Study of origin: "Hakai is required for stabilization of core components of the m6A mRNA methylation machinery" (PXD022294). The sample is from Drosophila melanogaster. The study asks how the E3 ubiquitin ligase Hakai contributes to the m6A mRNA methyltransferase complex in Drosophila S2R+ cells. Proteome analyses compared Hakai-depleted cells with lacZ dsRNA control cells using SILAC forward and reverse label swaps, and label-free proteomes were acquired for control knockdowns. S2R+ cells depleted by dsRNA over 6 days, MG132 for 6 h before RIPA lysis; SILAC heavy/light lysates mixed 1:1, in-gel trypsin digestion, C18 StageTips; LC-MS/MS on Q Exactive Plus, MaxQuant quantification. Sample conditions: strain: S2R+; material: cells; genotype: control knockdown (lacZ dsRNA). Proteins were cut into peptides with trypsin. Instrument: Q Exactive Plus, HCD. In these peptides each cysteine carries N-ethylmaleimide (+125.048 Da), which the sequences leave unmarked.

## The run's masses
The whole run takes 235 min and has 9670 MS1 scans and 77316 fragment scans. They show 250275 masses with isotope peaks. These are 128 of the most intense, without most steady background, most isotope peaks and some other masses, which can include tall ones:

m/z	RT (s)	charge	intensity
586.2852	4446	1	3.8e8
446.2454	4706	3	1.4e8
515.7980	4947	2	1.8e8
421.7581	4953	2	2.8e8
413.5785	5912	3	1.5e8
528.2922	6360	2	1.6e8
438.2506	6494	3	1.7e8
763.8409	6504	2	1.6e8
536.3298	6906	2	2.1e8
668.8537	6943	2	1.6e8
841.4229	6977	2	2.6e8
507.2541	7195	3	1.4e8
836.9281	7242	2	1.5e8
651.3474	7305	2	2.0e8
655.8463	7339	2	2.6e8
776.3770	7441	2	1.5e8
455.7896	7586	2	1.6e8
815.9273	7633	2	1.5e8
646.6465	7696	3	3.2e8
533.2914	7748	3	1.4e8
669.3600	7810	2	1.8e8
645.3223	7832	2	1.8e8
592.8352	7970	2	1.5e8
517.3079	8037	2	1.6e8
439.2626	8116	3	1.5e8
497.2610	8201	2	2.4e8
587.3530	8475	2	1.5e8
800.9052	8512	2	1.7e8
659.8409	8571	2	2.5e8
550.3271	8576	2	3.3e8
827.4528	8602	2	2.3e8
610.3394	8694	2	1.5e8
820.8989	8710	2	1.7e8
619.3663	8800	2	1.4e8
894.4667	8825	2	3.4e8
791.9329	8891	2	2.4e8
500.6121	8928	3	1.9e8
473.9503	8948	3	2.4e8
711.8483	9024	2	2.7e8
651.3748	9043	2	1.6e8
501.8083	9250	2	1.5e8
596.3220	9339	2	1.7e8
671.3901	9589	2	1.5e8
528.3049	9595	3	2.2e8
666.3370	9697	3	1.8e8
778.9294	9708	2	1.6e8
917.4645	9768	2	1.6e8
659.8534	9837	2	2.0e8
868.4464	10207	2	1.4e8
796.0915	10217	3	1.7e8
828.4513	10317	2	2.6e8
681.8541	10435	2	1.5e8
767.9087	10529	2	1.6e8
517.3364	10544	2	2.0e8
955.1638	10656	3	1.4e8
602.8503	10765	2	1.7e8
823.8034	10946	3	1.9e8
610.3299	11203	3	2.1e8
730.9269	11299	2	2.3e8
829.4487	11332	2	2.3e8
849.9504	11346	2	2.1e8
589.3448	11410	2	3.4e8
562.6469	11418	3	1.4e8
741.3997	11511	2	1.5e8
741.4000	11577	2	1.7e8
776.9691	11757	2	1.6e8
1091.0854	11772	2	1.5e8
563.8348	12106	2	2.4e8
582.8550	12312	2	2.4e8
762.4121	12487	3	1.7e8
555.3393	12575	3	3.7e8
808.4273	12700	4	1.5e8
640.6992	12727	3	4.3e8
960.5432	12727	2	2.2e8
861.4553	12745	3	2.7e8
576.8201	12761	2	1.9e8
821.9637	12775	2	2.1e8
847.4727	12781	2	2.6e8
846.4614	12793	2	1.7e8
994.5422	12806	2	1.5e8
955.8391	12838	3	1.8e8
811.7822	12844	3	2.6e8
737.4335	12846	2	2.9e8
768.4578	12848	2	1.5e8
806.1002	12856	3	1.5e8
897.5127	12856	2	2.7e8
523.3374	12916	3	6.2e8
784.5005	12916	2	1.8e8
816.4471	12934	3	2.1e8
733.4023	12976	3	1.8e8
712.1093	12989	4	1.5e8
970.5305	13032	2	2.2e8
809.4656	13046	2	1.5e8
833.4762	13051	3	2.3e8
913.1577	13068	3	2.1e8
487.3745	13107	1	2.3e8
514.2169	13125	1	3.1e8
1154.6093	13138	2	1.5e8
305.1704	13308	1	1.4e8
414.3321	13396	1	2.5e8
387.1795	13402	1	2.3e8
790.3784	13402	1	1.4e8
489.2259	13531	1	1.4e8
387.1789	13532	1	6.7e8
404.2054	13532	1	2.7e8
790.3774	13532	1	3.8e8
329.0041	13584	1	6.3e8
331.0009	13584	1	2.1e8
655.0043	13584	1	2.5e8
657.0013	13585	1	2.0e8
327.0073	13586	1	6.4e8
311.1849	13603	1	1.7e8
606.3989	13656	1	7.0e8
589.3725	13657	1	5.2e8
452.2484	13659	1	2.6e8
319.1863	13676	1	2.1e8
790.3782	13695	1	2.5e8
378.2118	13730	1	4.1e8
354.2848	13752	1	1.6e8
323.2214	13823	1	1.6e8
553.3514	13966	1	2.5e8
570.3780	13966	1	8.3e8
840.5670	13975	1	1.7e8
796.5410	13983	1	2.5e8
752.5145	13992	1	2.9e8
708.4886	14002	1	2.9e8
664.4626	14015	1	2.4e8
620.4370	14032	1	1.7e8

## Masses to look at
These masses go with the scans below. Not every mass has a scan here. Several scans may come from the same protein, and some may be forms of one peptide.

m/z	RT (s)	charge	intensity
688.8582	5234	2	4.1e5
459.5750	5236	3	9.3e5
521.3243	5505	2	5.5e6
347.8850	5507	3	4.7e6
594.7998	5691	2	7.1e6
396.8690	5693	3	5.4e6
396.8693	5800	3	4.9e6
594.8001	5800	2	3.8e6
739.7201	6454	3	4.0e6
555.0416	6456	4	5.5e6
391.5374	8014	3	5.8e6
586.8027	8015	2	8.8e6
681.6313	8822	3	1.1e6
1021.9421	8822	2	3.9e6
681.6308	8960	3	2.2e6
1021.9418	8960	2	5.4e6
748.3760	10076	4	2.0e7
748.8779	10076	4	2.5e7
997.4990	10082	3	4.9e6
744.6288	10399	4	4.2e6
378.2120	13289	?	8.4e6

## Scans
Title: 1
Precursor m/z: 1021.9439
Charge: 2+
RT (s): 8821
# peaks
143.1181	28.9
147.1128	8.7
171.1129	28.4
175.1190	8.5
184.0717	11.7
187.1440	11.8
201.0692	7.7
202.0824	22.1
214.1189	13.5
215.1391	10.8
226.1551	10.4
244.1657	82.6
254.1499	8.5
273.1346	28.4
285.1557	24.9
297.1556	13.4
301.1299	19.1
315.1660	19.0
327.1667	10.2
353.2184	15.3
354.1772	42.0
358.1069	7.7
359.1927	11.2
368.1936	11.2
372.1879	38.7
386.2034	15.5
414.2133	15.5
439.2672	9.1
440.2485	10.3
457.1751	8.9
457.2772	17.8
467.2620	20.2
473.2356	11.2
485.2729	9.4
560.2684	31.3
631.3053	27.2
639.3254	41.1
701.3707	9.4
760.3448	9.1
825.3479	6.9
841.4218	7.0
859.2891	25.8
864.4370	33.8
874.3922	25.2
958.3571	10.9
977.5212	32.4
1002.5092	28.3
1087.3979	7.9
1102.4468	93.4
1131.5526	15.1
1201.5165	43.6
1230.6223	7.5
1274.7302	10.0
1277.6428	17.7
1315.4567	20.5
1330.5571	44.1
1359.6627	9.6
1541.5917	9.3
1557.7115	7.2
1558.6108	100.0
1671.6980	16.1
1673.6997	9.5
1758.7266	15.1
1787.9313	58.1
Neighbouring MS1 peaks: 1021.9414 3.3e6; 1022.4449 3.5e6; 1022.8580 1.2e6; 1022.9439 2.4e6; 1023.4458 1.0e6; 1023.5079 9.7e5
Ions assigned:
147.1128,y1 +K
244.1657,y2 +P
359.1927,y3 +D
473.2356,y4 +N
560.2684,y5 +S
631.3053,y6 +A
760.3448,y7 +E
874.3922,y8 +N
1102.4468,y9 +C
1201.5165,y10 +V
1330.5571,y11 +E
1558.6108,y12 +C
1671.6980,y13 +L
1758.7266,y14 +S
171.1129,b2 +AV
285.1557,b3 +N
372.1879,b4 +S
485.2729,b5 +L
226.1551,y2-H2O
1541.5917,y12-NH3
354.1772,b4-H2O
467.2620,b5-H2O
825.3479,b7-NH3
143.1181,a2
457.2772,a5
184.0717,internal NS-H2O
202.0824,internal NS
214.1189,internal VN
297.1556,internal NSL-H2O
315.1660,internal NSL
358.1069,internal CE
457.1751,internal CEV
Call: AVNSLCEVCNEASNDPK (confidence 99%)
From: Rhea, isoform B (rhea, Q9VSL8)

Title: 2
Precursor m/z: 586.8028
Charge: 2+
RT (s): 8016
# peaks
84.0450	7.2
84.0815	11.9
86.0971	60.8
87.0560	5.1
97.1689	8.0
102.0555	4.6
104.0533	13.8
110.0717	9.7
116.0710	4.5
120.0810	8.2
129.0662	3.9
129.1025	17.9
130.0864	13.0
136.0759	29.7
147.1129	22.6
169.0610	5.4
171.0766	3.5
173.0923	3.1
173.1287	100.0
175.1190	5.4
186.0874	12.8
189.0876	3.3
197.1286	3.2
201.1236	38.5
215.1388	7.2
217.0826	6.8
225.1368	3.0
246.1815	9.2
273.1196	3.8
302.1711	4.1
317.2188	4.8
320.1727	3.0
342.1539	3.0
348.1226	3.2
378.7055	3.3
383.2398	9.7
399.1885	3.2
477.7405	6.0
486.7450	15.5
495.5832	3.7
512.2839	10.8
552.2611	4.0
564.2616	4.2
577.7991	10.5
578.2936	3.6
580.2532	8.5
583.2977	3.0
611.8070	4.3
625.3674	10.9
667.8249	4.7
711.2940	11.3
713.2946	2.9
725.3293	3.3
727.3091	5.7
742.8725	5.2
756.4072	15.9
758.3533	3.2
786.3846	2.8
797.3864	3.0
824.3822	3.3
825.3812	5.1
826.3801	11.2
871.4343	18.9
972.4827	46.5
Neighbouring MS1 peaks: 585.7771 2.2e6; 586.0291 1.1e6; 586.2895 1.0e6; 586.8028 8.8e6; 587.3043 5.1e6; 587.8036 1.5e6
Ions assigned:
147.1129,y1 +K
246.1815,y2 +V
383.2398,y3 +H
512.2839,y4 +E
625.3674,y5 +L
756.4072,y6 +M
378.7055,y6++
871.4343,y7 +D
972.4827,y8 +T
486.7450,y8++
201.1236,b2 +SL
302.1711,b3 +T
129.1025,y1-H2O
130.0864,y1-NH3
477.7405,y8-H2O++
399.1885,b4-H2O
173.1287,a2
577.7991,precursor-H2O++
578.2936,precursor-NH3++
189.0876,internal TD-CO
197.1286,internal LT-H2O
215.1388,internal LT
217.0826,internal TD
348.1226,internal TDM
84.0450,Imm-E-H2O
84.0815,Imm-K-NH3
86.0971,Imm-L/I
102.0555,Imm-E
104.0533,Imm-M
110.0717,Imm-H
Call: SLTDMLEHVK (confidence 99%)
From: Rhea, isoform B (rhea, Q9VSL8)

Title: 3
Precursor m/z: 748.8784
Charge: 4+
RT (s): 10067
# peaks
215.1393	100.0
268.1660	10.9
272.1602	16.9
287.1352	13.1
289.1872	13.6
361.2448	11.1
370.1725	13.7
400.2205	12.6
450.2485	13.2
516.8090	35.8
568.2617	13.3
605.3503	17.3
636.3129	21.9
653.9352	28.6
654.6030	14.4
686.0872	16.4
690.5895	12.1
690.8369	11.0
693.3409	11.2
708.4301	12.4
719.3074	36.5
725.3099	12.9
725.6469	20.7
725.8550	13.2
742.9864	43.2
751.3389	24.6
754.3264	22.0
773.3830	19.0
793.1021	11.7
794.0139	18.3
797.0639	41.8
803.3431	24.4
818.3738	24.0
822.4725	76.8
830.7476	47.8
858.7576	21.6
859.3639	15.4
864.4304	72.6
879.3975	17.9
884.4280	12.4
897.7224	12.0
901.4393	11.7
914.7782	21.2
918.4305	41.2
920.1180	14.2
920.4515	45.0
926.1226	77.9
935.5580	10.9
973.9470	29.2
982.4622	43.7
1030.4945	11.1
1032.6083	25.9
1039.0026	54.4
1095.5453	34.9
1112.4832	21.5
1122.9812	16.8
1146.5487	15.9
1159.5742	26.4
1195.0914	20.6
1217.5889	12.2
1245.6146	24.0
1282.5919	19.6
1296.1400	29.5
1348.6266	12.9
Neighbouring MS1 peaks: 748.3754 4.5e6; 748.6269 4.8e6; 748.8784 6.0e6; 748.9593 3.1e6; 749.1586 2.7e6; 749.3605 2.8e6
Ions assigned:
450.2485,y3 +M(+15.99)KR
636.3129,y5 +AD
751.3389,y6 +D
879.3975,y7 +Q
568.2617,y9++ +QQ
754.3264,y13++
818.3738,y14++ +K
918.4305,y16++ +SI
982.4622,y17++ +Q
1039.0026,y18++ +I
1095.5453,y19++ +L
1159.5742,y20++ +Q
773.3830,y20+++
1195.0914,y21++ +A
797.0639,y21+++
1245.6146,y22++ +T
830.7476,y22+++
1296.1400,y23++ +T
864.4304,y23+++
926.1226,y25+++ +GQ
215.1393,b2 +TL
272.1602,b3 +G
400.2205,b4 +Q
973.9470,y17-NH3++
1030.4945,y18-NH3++
287.1352,internal GQT
Call: TLGQTTAQLIQSIKGEADQQQDADM(+15.99)KR at M+2 (confidence 99%)
From: Rhea, isoform B (rhea, Q9VSL8)

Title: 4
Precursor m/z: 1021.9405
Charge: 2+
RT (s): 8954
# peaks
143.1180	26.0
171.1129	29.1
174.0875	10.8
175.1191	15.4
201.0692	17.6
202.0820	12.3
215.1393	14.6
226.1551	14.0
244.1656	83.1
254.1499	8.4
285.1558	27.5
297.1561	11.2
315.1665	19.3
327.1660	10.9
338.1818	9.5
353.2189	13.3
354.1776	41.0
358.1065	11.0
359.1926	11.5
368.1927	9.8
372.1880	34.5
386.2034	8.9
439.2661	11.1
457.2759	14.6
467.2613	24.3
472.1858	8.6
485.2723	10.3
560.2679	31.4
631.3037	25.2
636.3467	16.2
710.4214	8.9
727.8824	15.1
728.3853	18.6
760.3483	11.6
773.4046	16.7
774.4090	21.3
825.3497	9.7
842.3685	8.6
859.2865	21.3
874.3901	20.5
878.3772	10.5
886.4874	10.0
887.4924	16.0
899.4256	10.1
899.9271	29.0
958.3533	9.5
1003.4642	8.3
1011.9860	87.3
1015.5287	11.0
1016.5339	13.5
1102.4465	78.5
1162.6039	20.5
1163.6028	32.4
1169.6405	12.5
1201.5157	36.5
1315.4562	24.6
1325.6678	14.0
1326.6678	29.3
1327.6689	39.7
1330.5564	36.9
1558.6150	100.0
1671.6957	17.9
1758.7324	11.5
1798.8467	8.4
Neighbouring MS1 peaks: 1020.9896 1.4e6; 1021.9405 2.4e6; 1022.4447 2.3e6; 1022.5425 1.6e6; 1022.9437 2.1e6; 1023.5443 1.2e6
Same precursor as scan 1, but 2 min later. Shared peaks include that scan's y7, y8, y9, y10, y11, y12, y13 and y14.
Ions assigned:
244.1656,y2 +PK
359.1926,y3 +D
560.2679,y5 +SN
631.3037,y6 +A
760.3483,y7 +E
874.3901,y8 +N
1102.4465,y9 +C
1201.5157,y10 +V
1330.5564,y11 +E
1558.6150,y12 +C
1671.6957,y13 +L
1758.7324,y14 +S
171.1129,b2 +AV
285.1558,b3 +N
372.1880,b4 +S
485.2723,b5 +L
842.3685,b7 +CE
226.1551,y2-H2O
354.1776,b4-H2O
467.2613,b5-H2O
825.3497,b7-NH3
143.1180,a2
457.2759,a5
174.0875,internal NS-CO
202.0820,internal NS
297.1561,internal NSL-H2O
315.1665,internal NSL
358.1065,internal CE
Call: AVNSLCEVCNEASNDPK (confidence 99%)
From: Rhea, isoform B (rhea, Q9VSL8)

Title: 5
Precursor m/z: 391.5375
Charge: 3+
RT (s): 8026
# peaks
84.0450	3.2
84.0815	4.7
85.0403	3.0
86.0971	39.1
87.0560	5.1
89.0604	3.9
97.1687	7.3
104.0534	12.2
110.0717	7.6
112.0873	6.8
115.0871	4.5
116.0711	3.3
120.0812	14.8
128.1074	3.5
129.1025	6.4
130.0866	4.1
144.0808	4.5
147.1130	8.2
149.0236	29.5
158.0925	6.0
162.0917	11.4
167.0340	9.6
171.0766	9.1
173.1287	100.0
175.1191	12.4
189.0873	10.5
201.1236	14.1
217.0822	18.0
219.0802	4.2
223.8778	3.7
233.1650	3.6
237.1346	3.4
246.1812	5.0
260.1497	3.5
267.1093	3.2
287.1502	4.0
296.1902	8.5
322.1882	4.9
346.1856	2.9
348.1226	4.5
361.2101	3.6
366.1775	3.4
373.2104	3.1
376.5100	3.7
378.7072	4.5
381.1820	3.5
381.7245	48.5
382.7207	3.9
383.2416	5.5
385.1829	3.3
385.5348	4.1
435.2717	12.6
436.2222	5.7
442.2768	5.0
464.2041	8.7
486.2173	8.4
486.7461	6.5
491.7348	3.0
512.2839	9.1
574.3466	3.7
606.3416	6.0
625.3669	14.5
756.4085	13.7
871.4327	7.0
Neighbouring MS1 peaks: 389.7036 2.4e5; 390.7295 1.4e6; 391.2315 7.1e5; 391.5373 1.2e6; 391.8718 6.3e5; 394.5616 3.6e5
Same neutral mass as scan 2, at another charge and at about the same time. Recurring here: scan 2's y2, y3, y4, y5, y6, y6++, y7 and y8++.
Ions assigned:
147.1130,y1 +K
246.1812,y2 +V
383.2416,y3 +H
512.2839,y4 +E
625.3669,y5 +L
756.4085,y6 +M
378.7072,y6++
871.4327,y7 +D
436.2222,y7++
486.7461,y8++ +T
201.1236,b2 +SL
129.1025,y1-H2O
130.0866,y1-NH3
173.1287,a2
385.5348,precursor-H2O+++
189.0873,internal TD-CO
217.0822,internal TD
237.1346,internal HV
267.1093,internal EH
348.1226,internal TDM
366.1775,internal EHV
84.0450,Imm-E-H2O
84.0815,Imm-K-NH3
86.0971,Imm-L/I
104.0534,Imm-M
110.0717,Imm-H
Call: SLTDMLEHVK (confidence 99%)
From: Rhea, isoform B (rhea, Q9VSL8)

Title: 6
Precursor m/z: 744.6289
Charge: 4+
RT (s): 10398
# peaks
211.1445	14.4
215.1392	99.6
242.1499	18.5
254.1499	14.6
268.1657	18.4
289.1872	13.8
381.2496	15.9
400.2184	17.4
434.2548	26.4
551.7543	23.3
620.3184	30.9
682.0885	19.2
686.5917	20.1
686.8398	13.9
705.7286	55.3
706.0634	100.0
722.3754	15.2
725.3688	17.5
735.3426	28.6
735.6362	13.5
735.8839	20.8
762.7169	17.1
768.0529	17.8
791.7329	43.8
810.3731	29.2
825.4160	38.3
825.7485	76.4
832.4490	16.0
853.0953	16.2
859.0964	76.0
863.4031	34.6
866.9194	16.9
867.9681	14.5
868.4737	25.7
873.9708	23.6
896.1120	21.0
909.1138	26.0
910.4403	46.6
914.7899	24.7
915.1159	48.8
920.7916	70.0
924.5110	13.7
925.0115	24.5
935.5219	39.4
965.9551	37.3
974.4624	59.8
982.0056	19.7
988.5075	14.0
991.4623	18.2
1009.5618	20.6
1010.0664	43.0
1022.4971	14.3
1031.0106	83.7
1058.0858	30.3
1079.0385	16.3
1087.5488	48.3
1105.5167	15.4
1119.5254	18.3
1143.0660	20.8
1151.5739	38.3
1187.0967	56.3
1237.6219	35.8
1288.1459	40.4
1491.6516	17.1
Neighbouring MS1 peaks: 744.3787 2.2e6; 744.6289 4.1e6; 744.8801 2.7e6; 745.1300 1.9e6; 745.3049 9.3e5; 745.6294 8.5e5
Ions assigned:
434.2548,y3 +MKR
620.3184,y5 +AD
735.3426,y6 +D
863.4031,y7 +Q
991.4623,y8 +Q
1119.5254,y9 +Q
1491.6516,y13
810.3731,y14++ +K
866.9194,y15++ +I
910.4403,y16++ +S
974.4624,y17++ +Q
1031.0106,y18++ +I
1087.5488,y19++ +L
725.3688,y19+++
1151.5739,y20++ +Q
768.0529,y20+++
1187.0967,y21++ +A
791.7329,y21+++
1237.6219,y22++ +T
825.4160,y22+++
1288.1459,y23++ +T
859.0964,y23+++
920.7916,y25+++ +GQ
215.1392,b2 +TL
400.2184,b4 +GQ
551.7543,y9-NH3++
965.9551,y17-NH3++
1022.4971,y18-NH3++
1079.0385,y19-NH3++
1143.0660,y20-NH3++
254.1499,b3-H2O
1009.5618,b10-H2O
242.1499,internal QL
825.7485,y22+++ isotope
Call: TLGQTTAQLIQSIKGEADQQQDADMKR at M+1 (confidence 99%)
From: Rhea, isoform B (rhea, Q9VSL8)

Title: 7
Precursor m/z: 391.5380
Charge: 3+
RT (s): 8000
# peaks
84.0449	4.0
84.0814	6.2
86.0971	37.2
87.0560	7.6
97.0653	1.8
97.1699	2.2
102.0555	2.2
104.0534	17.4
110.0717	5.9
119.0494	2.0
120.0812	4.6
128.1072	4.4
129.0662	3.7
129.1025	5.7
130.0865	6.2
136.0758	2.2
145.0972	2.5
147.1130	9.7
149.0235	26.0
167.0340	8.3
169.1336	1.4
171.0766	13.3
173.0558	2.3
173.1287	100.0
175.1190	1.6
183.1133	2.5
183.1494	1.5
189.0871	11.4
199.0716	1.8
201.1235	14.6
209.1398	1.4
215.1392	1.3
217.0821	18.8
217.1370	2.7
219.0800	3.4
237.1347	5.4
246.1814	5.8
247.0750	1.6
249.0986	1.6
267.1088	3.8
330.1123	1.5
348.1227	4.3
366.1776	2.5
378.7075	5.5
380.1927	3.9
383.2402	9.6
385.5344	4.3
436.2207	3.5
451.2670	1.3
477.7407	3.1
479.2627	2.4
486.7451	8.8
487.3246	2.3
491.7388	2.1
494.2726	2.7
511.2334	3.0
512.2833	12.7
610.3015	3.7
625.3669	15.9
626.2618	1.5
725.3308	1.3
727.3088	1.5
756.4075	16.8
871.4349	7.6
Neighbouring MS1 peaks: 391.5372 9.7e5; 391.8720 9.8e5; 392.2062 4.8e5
The same neutral mass as scan 2, in a different charge state and at about the same time. The peaks in common include that scan's y2, y3, y4, y5, y6, y6++, y7 and y8++.
Ions assigned:
147.1130,y1 +K
246.1814,y2 +V
383.2402,y3 +H
512.2833,y4 +E
625.3669,y5 +L
756.4075,y6 +M
378.7075,y6++
871.4349,y7 +D
436.2207,y7++
486.7451,y8++ +T
201.1235,b2 +SL
129.1025,y1-H2O
130.0865,y1-NH3
494.2726,y4-H2O
477.7407,y8-H2O++
183.1133,b2-H2O
173.1287,a2
385.5344,precursor-H2O+++
189.0871,internal TD-CO
199.0716,internal TD-H2O
209.1398,internal HV-CO
215.1392,internal LT
217.0821,internal TD
219.0800,internal DM-CO
237.1347,internal HV
247.0750,internal DM
249.0986,internal EH-H2O
267.1088,internal EH
330.1123,internal TDM-H2O
348.1227,internal TDM
366.1776,internal EHV
380.1927,internal LEH
479.2627,internal LEHV
511.2334,internal MLEH
84.0449,Imm-E-H2O
84.0814,Imm-K-NH3
86.0971,Imm-L/I
102.0555,Imm-E
104.0534,Imm-M
110.0717,Imm-H
Call: SLTDMLEHVK (confidence 99%)
From: Rhea, isoform B (rhea, Q9VSL8)

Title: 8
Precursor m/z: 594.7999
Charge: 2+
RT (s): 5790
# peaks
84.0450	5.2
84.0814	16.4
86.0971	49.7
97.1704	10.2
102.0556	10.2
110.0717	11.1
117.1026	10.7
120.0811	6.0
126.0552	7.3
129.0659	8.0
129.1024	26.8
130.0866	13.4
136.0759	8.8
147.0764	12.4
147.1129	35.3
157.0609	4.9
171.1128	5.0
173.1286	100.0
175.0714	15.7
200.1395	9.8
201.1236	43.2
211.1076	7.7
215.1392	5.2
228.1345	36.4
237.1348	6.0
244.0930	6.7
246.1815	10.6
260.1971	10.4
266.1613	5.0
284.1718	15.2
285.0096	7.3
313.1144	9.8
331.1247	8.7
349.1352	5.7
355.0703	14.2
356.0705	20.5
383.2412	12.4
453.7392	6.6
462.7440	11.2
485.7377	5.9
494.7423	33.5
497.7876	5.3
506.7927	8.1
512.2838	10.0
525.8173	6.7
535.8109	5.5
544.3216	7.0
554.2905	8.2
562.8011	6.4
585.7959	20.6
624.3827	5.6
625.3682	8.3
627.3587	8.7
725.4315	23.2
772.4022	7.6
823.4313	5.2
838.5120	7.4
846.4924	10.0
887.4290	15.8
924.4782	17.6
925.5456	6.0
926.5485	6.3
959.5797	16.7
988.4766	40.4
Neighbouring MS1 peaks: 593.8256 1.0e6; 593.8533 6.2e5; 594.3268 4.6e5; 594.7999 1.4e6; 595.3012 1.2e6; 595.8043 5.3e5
Compared with scan 7, this peptide measures about 15.99 Da heavier. The peaks in common include that scan's b2, y1, y2, y3, y4 and y5. Shifted by that mass, divided by the ion's charge: that scan's y6 to 772.4022, y7 to 887.4290, y8++ to 494.7423.
Ions assigned:
147.1129,y1 +K
246.1815,y2 +V
383.2412,y3 +H
512.2838,y4 +E
625.3682,y5 +L
772.4022,y6 +M(+15.99)
887.4290,y7 +D
988.4766,y8 +T
494.7423,y8++
201.1236,b2 +SL
129.1024,y1-H2O
130.0866,y1-NH3
823.4313,y7-CH4SO
924.4782,y8-CH4SO
462.7440,y8-CH4SO++
485.7377,y8-H2O++
173.1286,a2
562.8011,precursor-CH4SO++
585.7959,precursor-H2O++
215.1392,internal LT
237.1348,internal HV
84.0450,Imm-E-H2O
84.0814,Imm-K-NH3
86.0971,Imm-L/I
102.0556,Imm-E
110.0717,Imm-H
Call: SLTDM(+15.99)LEHVK (confidence 99%)
From: Rhea, isoform B (rhea, Q9VSL8)

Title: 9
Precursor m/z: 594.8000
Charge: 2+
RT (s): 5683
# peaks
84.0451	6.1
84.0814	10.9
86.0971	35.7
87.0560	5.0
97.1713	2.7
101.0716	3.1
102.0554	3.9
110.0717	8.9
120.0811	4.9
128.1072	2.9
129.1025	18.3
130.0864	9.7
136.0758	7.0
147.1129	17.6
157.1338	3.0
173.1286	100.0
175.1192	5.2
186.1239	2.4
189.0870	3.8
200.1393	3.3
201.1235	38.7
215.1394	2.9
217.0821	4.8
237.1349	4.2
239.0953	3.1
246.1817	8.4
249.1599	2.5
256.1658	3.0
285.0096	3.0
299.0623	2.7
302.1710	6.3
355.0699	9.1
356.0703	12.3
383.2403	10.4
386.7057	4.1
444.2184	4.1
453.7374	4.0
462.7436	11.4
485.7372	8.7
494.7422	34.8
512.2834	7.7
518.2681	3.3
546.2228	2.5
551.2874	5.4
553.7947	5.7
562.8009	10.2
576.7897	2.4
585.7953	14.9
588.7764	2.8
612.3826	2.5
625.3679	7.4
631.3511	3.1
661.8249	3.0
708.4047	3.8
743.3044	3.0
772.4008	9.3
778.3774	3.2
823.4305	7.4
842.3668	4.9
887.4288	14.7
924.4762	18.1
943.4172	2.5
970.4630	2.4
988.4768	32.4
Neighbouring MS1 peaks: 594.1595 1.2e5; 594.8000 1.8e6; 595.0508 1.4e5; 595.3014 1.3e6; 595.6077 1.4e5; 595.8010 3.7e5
Same precursor as scan 8, but 2 min earlier. Recurring here: scan 8's y2, y3, y4, y5, y6, y7, y8 and y8++.
Ions assigned:
147.1129,y1 +K
246.1817,y2 +V
383.2403,y3 +H
512.2834,y4 +E
625.3679,y5 +L
772.4008,y6 +M(+15.99)
386.7057,y6++
887.4288,y7 +D
444.2184,y7++
988.4768,y8 +T
494.7422,y8++
551.2874,y9++ +L
201.1235,b2 +SL
302.1710,b3 +T
943.4172,b8
129.1025,y1-H2O
130.0864,y1-NH3
708.4047,y6-CH4SO
823.4305,y7-CH4SO
924.4762,y8-CH4SO
970.4630,y8-H2O
462.7436,y8-CH4SO++
485.7372,y8-H2O++
546.2228,b5-H2O
173.1286,a2
562.8009,precursor-CH4SO++
585.7953,precursor-H2O++
189.0870,internal TD-CO
215.1394,internal LT
217.0821,internal TD
237.1349,internal HV
84.0451,Imm-E-H2O
84.0814,Imm-K-NH3
86.0971,Imm-L/I
102.0554,Imm-E
110.0717,Imm-H
Call: SLTDM(+15.99)LEHVK (confidence 99%)
From: Rhea, isoform B (rhea, Q9VSL8)

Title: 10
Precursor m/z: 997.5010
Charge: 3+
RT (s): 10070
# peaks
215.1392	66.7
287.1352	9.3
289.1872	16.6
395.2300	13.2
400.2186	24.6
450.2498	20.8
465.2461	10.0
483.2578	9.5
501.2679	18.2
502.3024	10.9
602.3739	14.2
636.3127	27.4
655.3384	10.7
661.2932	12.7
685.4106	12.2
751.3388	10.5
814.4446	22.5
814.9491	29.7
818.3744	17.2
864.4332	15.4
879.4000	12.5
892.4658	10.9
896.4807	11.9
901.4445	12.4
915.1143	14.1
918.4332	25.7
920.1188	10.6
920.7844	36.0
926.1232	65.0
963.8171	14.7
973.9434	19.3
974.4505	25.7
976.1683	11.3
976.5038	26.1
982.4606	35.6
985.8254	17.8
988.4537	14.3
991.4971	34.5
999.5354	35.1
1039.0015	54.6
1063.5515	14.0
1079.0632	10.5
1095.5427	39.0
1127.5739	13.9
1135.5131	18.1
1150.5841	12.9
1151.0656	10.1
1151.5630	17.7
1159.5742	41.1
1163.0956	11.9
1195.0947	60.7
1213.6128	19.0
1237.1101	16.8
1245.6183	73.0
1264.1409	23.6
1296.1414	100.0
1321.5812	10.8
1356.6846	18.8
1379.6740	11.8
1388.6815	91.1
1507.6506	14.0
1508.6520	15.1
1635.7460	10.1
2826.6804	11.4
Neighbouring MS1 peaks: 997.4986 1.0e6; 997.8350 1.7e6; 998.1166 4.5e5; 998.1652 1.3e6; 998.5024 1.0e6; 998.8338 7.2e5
Ions assigned:
450.2498,y3 +M(+15.99)KR
636.3127,y5 +AD
751.3388,y6 +D
879.4000,y7 +Q
1135.5131,y9 +QQ
1321.5812,y11 +AD
661.2932,y11++
1507.6506,y13 +GE
1635.7460,y14 +K
818.3744,y14++
918.4332,y16++ +SI
982.4606,y17++ +Q
1039.0015,y18++ +I
1095.5427,y19++ +L
1159.5742,y20++ +Q
1195.0947,y21++ +A
1245.6183,y22++ +T
1296.1414,y23++ +T
1388.6815,y25++ +GQ
926.1232,y25+++
963.8171,y26+++ +L
215.1392,b2 +TL
400.2186,b4 +GQ
501.2679,b5 +T
1213.6128,b23++
973.9434,y17-NH3++
1063.5515,y19-CH4SO++
1127.5739,y20-CH4SO++
1151.0656,y20-NH3++
1163.0956,y21-CH4SO++
1237.1101,y22-NH3++
1264.1409,y23-CH4SO++
1356.6846,y25-CH4SO++
1379.6740,y25-H2O++
483.2578,b5-H2O
655.3384,b7-H2O
896.4807,b9-H2O
976.1683,precursor-CH4SO+++
991.4971,precursor-H2O+++
287.1352,internal GQT
974.4505,y17-NH3++ isotope
976.5038,precursor-CH4SO+++ isotope
1151.5630,y20-NH3++ isotope
1508.6520,y13 isotope
Call: TLGQTTAQLIQSIKGEADQQQDADM(+15.99)KR (confidence 99%)
From: Rhea, isoform B (rhea, Q9VSL8)

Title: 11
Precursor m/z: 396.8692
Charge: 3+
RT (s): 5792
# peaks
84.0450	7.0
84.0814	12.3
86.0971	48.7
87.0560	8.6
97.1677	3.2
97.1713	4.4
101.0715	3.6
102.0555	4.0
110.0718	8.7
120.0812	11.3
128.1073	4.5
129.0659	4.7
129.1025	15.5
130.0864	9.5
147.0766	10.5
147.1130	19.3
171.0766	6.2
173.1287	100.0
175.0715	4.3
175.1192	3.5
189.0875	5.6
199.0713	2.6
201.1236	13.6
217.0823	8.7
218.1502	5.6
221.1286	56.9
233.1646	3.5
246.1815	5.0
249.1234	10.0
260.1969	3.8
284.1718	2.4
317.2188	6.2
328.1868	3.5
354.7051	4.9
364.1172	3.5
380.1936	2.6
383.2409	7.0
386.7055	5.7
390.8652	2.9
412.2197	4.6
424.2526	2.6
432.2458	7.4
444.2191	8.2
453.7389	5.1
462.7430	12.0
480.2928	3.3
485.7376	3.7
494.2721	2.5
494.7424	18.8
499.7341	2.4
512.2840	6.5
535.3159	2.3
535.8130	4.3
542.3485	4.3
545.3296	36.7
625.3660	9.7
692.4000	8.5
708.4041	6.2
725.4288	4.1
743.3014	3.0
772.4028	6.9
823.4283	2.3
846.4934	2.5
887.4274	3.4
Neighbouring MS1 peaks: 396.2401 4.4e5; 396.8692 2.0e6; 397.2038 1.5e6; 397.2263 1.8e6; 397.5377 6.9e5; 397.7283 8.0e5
Same neutral mass as scan 9, in a different charge state, but 2 min later. Shared peaks include scan 9's y3, y4, y5, y6, y6++, y7, y7++ and y8++.
Ions assigned:
147.1130,y1 +K
246.1815,y2 +V
383.2409,y3 +H
512.2840,y4 +E
625.3660,y5 +L
772.4028,y6 +M(+15.99)
386.7055,y6++
887.4274,y7 +D
444.2191,y7++
494.7424,y8++ +T
201.1236,b2 +SL
129.1025,y1-H2O
130.0864,y1-NH3
494.2721,y4-H2O
708.4041,y6-CH4SO
354.7051,y6-CH4SO++
823.4283,y7-CH4SO
412.2197,y7-CH4SO++
462.7430,y8-CH4SO++
485.7376,y8-H2O++
173.1287,a2
390.8652,precursor-H2O+++
189.0875,internal TD-CO
199.0713,internal TD-H2O
217.0823,internal TD
364.1172,internal TDM(+15.99)
380.1936,internal LEH
84.0450,Imm-E-H2O
84.0814,Imm-K-NH3
86.0971,Imm-L/I
102.0555,Imm-E
110.0718,Imm-H
Call: SLTDM(+15.99)LEHVK (confidence 99%)
From: Rhea, isoform B (rhea, Q9VSL8)

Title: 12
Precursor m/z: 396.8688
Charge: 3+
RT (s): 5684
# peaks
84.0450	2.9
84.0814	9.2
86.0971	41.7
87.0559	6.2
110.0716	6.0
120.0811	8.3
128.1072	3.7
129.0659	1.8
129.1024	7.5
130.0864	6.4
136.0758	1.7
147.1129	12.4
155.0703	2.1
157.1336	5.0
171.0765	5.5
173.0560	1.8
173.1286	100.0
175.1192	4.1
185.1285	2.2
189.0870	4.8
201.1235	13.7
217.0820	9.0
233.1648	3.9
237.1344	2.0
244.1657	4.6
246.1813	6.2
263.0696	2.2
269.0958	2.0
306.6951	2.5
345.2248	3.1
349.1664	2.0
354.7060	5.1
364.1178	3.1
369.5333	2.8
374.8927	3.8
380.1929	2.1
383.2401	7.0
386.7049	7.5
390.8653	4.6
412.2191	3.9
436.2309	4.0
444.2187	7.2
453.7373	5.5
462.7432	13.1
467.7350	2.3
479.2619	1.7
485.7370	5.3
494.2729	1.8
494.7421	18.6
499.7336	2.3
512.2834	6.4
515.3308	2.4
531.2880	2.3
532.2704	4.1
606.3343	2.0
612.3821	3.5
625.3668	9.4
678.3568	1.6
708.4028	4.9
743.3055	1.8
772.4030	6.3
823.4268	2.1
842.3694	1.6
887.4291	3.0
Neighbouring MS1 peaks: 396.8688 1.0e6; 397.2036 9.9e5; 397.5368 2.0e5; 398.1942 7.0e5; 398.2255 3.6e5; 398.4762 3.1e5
The same neutral mass as scan 8, in a different charge state, but 2 min earlier. The peaks in common include scan 8's y1, y2, y3, y4, y5, y6, y7 and y8++.
Ions assigned:
147.1129,y1 +K
246.1813,y2 +V
383.2401,y3 +H
512.2834,y4 +E
625.3668,y5 +L
772.4030,y6 +M(+15.99)
386.7049,y6++
887.4291,y7 +D
444.2187,y7++
494.7421,y8++ +T
201.1235,b2 +SL
129.1024,y1-H2O
130.0864,y1-NH3
494.2729,y4-H2O
708.4028,y6-CH4SO
354.7060,y6-CH4SO++
823.4268,y7-CH4SO
412.2191,y7-CH4SO++
462.7432,y8-CH4SO++
485.7370,y8-H2O++
173.1286,a2
390.8653,precursor-H2O+++
189.0870,internal TD-CO
217.0820,internal TD
237.1344,internal HV
263.0696,internal DM(+15.99)
364.1178,internal TDM(+15.99)
380.1929,internal LEH
479.2619,internal LEHV
84.0450,Imm-E-H2O
84.0814,Imm-K-NH3
86.0971,Imm-L/I
110.0716,Imm-H
Call: SLTDM(+15.99)LEHVK (confidence 99%)
From: Rhea, isoform B (rhea, Q9VSL8)

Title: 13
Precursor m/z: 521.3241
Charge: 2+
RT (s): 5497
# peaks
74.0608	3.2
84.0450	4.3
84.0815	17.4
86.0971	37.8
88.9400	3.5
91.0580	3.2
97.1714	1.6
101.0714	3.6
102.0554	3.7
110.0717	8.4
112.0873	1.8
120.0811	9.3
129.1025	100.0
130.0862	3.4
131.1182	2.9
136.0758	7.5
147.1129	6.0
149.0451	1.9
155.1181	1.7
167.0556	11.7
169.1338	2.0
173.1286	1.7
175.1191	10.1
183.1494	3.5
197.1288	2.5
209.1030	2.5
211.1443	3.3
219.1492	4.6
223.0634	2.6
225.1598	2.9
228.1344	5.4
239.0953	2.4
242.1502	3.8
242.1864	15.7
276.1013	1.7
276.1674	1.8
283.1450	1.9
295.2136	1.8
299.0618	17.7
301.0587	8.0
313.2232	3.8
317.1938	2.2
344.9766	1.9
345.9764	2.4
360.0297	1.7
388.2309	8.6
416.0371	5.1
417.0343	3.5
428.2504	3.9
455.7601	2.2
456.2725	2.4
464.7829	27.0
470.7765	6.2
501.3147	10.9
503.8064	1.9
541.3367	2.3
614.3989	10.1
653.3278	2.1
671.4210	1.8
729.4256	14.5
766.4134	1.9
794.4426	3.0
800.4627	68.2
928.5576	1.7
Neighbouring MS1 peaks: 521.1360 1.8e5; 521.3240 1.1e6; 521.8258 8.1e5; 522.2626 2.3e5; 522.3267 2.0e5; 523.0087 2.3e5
Ions assigned:
175.1191,y1 +R
317.1938,y3 +AA
388.2309,y4 +A
501.3147,y5 +L
614.3989,y6 +L
729.4256,y7 +D
800.4627,y8 +A
928.5576,y9 +K
464.7829,y9++
242.1864,b2 +LK
313.2232,b3 +A
428.2504,b4 +D
541.3367,b5 +L
456.2725,y9-NH3++
225.1598,b2-NH3
295.2136,b3-H2O
84.0815,Imm-K-NH3
86.0971,Imm-L/I
112.0873,Imm-R-NH3
Call: LKADLLAAAR (confidence 99%)
From: Rhea, isoform B (rhea, Q9VSL8)

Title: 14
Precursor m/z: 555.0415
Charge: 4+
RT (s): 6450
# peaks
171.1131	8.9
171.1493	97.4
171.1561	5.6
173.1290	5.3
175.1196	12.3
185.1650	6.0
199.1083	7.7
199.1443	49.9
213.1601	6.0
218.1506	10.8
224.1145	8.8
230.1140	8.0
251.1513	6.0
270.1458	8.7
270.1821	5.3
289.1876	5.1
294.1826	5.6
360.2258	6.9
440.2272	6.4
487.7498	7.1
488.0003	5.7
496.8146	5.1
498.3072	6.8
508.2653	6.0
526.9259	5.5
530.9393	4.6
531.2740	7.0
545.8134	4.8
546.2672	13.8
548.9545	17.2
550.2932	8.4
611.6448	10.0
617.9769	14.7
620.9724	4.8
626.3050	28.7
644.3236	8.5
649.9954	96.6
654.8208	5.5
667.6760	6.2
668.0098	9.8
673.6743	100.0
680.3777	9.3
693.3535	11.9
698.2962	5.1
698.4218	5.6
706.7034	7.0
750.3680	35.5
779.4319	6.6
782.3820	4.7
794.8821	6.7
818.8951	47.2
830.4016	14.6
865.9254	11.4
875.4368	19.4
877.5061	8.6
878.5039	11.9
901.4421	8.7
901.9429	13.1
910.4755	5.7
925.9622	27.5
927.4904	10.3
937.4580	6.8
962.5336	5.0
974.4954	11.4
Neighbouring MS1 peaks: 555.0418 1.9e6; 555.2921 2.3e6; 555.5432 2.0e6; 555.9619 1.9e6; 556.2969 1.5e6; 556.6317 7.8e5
Ions assigned:
218.1506,y2 +AK
289.1876,y3 +A
360.2258,y4 +A
693.3535,y12++
750.3680,y13++ +N
818.8951,y14++ +H
546.2672,y14+++
875.4368,y15++ +L
925.9622,y16++ +T
974.4954,y17++ +P
649.9954,y17+++
487.7498,y17++++
673.6743,y18+++ +A
706.7034,y19+++ +V
199.1443,b2 +VV
270.1821,b3 +A
171.1493,a2
171.1131,internal VA
199.1083,internal PT
251.1513,internal LH
270.1458,internal APT
488.0003,y17++++ isotope
Call: VVAPTLHNAACREQLEAAAK (confidence 99%)
From: Rhea, isoform B (rhea, Q9VSL8)
Likely also present: RPGEWIDNTVTHIK (3+, m/z 555.96): b4 440.2272, y4 498.3072, b5 626.3050, y6 698.4218, y8 927.4904

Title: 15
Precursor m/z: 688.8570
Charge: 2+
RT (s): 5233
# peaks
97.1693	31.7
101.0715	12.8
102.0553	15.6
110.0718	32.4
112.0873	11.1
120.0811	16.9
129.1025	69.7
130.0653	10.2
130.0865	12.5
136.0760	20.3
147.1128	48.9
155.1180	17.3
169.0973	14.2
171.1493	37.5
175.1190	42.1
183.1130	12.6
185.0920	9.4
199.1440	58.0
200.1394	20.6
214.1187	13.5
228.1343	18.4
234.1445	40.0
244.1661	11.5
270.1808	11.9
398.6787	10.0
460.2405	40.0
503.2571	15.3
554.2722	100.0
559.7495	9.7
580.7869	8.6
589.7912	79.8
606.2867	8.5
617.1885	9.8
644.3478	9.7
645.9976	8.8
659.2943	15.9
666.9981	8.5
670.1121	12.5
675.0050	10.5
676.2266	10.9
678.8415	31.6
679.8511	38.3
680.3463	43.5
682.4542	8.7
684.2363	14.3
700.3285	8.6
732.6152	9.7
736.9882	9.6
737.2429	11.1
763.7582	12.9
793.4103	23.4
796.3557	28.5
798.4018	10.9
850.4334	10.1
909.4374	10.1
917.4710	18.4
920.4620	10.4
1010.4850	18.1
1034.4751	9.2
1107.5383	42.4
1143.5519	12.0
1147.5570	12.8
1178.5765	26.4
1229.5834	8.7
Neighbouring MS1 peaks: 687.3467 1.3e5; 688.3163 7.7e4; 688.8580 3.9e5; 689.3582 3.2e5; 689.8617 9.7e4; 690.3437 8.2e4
Against scan 14, the neutral mass is about 840.44 Da lighter. Shared peaks include that scan's b2 and b3. Moved by the same mass, divided by the ion's charge: that scan's y14++ to 398.6787 (y6++ here), y17++ to 554.2722 (y9++ here).
Ions assigned:
175.1190,y1 +R
659.2943,y5
796.3557,y6 +H
398.6787,y6++
909.4374,y7 +L
1010.4850,y8 +T
1107.5383,y9 +P
554.2722,y9++
1178.5765,y10 +A
589.7912,y10++
199.1440,b2 +VV
270.1808,b3 +A
580.7869,y10-H2O++
171.1493,a2
679.8511,precursor-H2O++
680.3463,precursor-NH3++
169.0973,internal AP
110.0718,Imm-H
112.0873,Imm-R-NH3
Call: VVAPTLHNAACR (confidence 99%)
From: Rhea, isoform B (rhea, Q9VSL8)

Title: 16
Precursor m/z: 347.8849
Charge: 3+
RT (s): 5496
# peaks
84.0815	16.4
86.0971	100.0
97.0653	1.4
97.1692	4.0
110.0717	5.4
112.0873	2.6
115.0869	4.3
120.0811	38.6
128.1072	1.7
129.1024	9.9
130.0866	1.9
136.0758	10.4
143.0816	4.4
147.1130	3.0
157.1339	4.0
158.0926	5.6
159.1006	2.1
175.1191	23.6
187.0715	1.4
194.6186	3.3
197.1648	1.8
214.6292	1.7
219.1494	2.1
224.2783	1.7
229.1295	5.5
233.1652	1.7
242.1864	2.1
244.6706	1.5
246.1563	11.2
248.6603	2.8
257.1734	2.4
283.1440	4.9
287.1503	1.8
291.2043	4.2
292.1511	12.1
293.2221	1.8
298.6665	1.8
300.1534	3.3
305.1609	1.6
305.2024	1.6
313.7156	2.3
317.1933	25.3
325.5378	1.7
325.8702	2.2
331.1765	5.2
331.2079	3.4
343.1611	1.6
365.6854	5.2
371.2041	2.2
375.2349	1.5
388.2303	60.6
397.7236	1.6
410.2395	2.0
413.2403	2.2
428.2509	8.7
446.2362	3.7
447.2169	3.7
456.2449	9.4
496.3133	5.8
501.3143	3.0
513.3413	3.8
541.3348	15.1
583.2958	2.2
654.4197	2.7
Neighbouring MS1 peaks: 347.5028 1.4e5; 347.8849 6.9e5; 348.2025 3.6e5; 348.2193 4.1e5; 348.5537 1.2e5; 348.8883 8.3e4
Same neutral mass as scan 13, in a different charge state and at about the same time. Recurring here: scan 13's b2, b4, b5, y1, y3, y4 and y5.
Ions assigned:
175.1191,y1 +R
246.1563,y2 +A
317.1933,y3 +A
159.1006,y3++
388.2303,y4 +A
194.6186,y4++
501.3143,y5 +L
242.1864,b2 +LK
428.2509,b4 +AD
214.6292,b4++
541.3348,b5 +L
654.4197,b6 +L
158.0926,y1-NH3
229.1295,y2-NH3
371.2041,y4-NH3
410.2395,b4-H2O
513.3413,a5
115.0869,internal AA-CO
143.0816,internal AA
187.0715,internal AD
300.1534,internal ADL
413.2403,internal ADLL
84.0815,Imm-K-NH3
86.0971,Imm-L/I
112.0873,Imm-R-NH3
Call: LKADLLAAAR (confidence 99%)
From: Rhea, isoform B (rhea, Q9VSL8)

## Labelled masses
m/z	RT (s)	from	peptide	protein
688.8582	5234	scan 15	VVAPTLHNAACR	rhea
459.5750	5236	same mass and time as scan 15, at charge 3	VVAPTLHNAACR	rhea
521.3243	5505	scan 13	LKADLLAAAR	rhea
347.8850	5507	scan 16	LKADLLAAAR	rhea
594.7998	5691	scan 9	SLTDM(+15.99)LEHVK	rhea
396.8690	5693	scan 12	SLTDM(+15.99)LEHVK	rhea
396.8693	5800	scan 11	SLTDM(+15.99)LEHVK	rhea
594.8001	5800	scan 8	SLTDM(+15.99)LEHVK	rhea
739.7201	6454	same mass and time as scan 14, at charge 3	VVAPTLHNAACREQLEAAAK	rhea
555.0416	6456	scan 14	VVAPTLHNAACREQLEAAAK	rhea
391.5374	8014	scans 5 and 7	SLTDMLEHVK	rhea
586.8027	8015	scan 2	SLTDMLEHVK	rhea
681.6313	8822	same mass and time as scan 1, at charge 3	AVNSLCEVCNEASNDPK	rhea
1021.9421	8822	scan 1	AVNSLCEVCNEASNDPK	rhea
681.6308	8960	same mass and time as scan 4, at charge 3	AVNSLCEVCNEASNDPK	rhea
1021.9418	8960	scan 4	AVNSLCEVCNEASNDPK	rhea
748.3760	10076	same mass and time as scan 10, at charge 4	TLGQTTAQLIQSIKGEADQQQDADM(+15.99)KR	rhea
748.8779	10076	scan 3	TLGQTTAQLIQSIKGEADQQQDADM(+15.99)KR at M+2	rhea
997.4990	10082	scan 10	TLGQTTAQLIQSIKGEADQQQDADM(+15.99)KR	rhea
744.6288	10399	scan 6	TLGQTTAQLIQSIKGEADQQQDADMKR at M+1	rhea
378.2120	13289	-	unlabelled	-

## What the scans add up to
- Scans 1, 2, 3, 4, 5, 6, 7, 8, 9, 10, 11, 12, 13, 14, 15 and 16: 6 peptides of Rhea, isoform B (rhea, Q9VSL8). These scans cover residues 740-759, 764-790, 795-804 and 846-872 of its 2836 residues.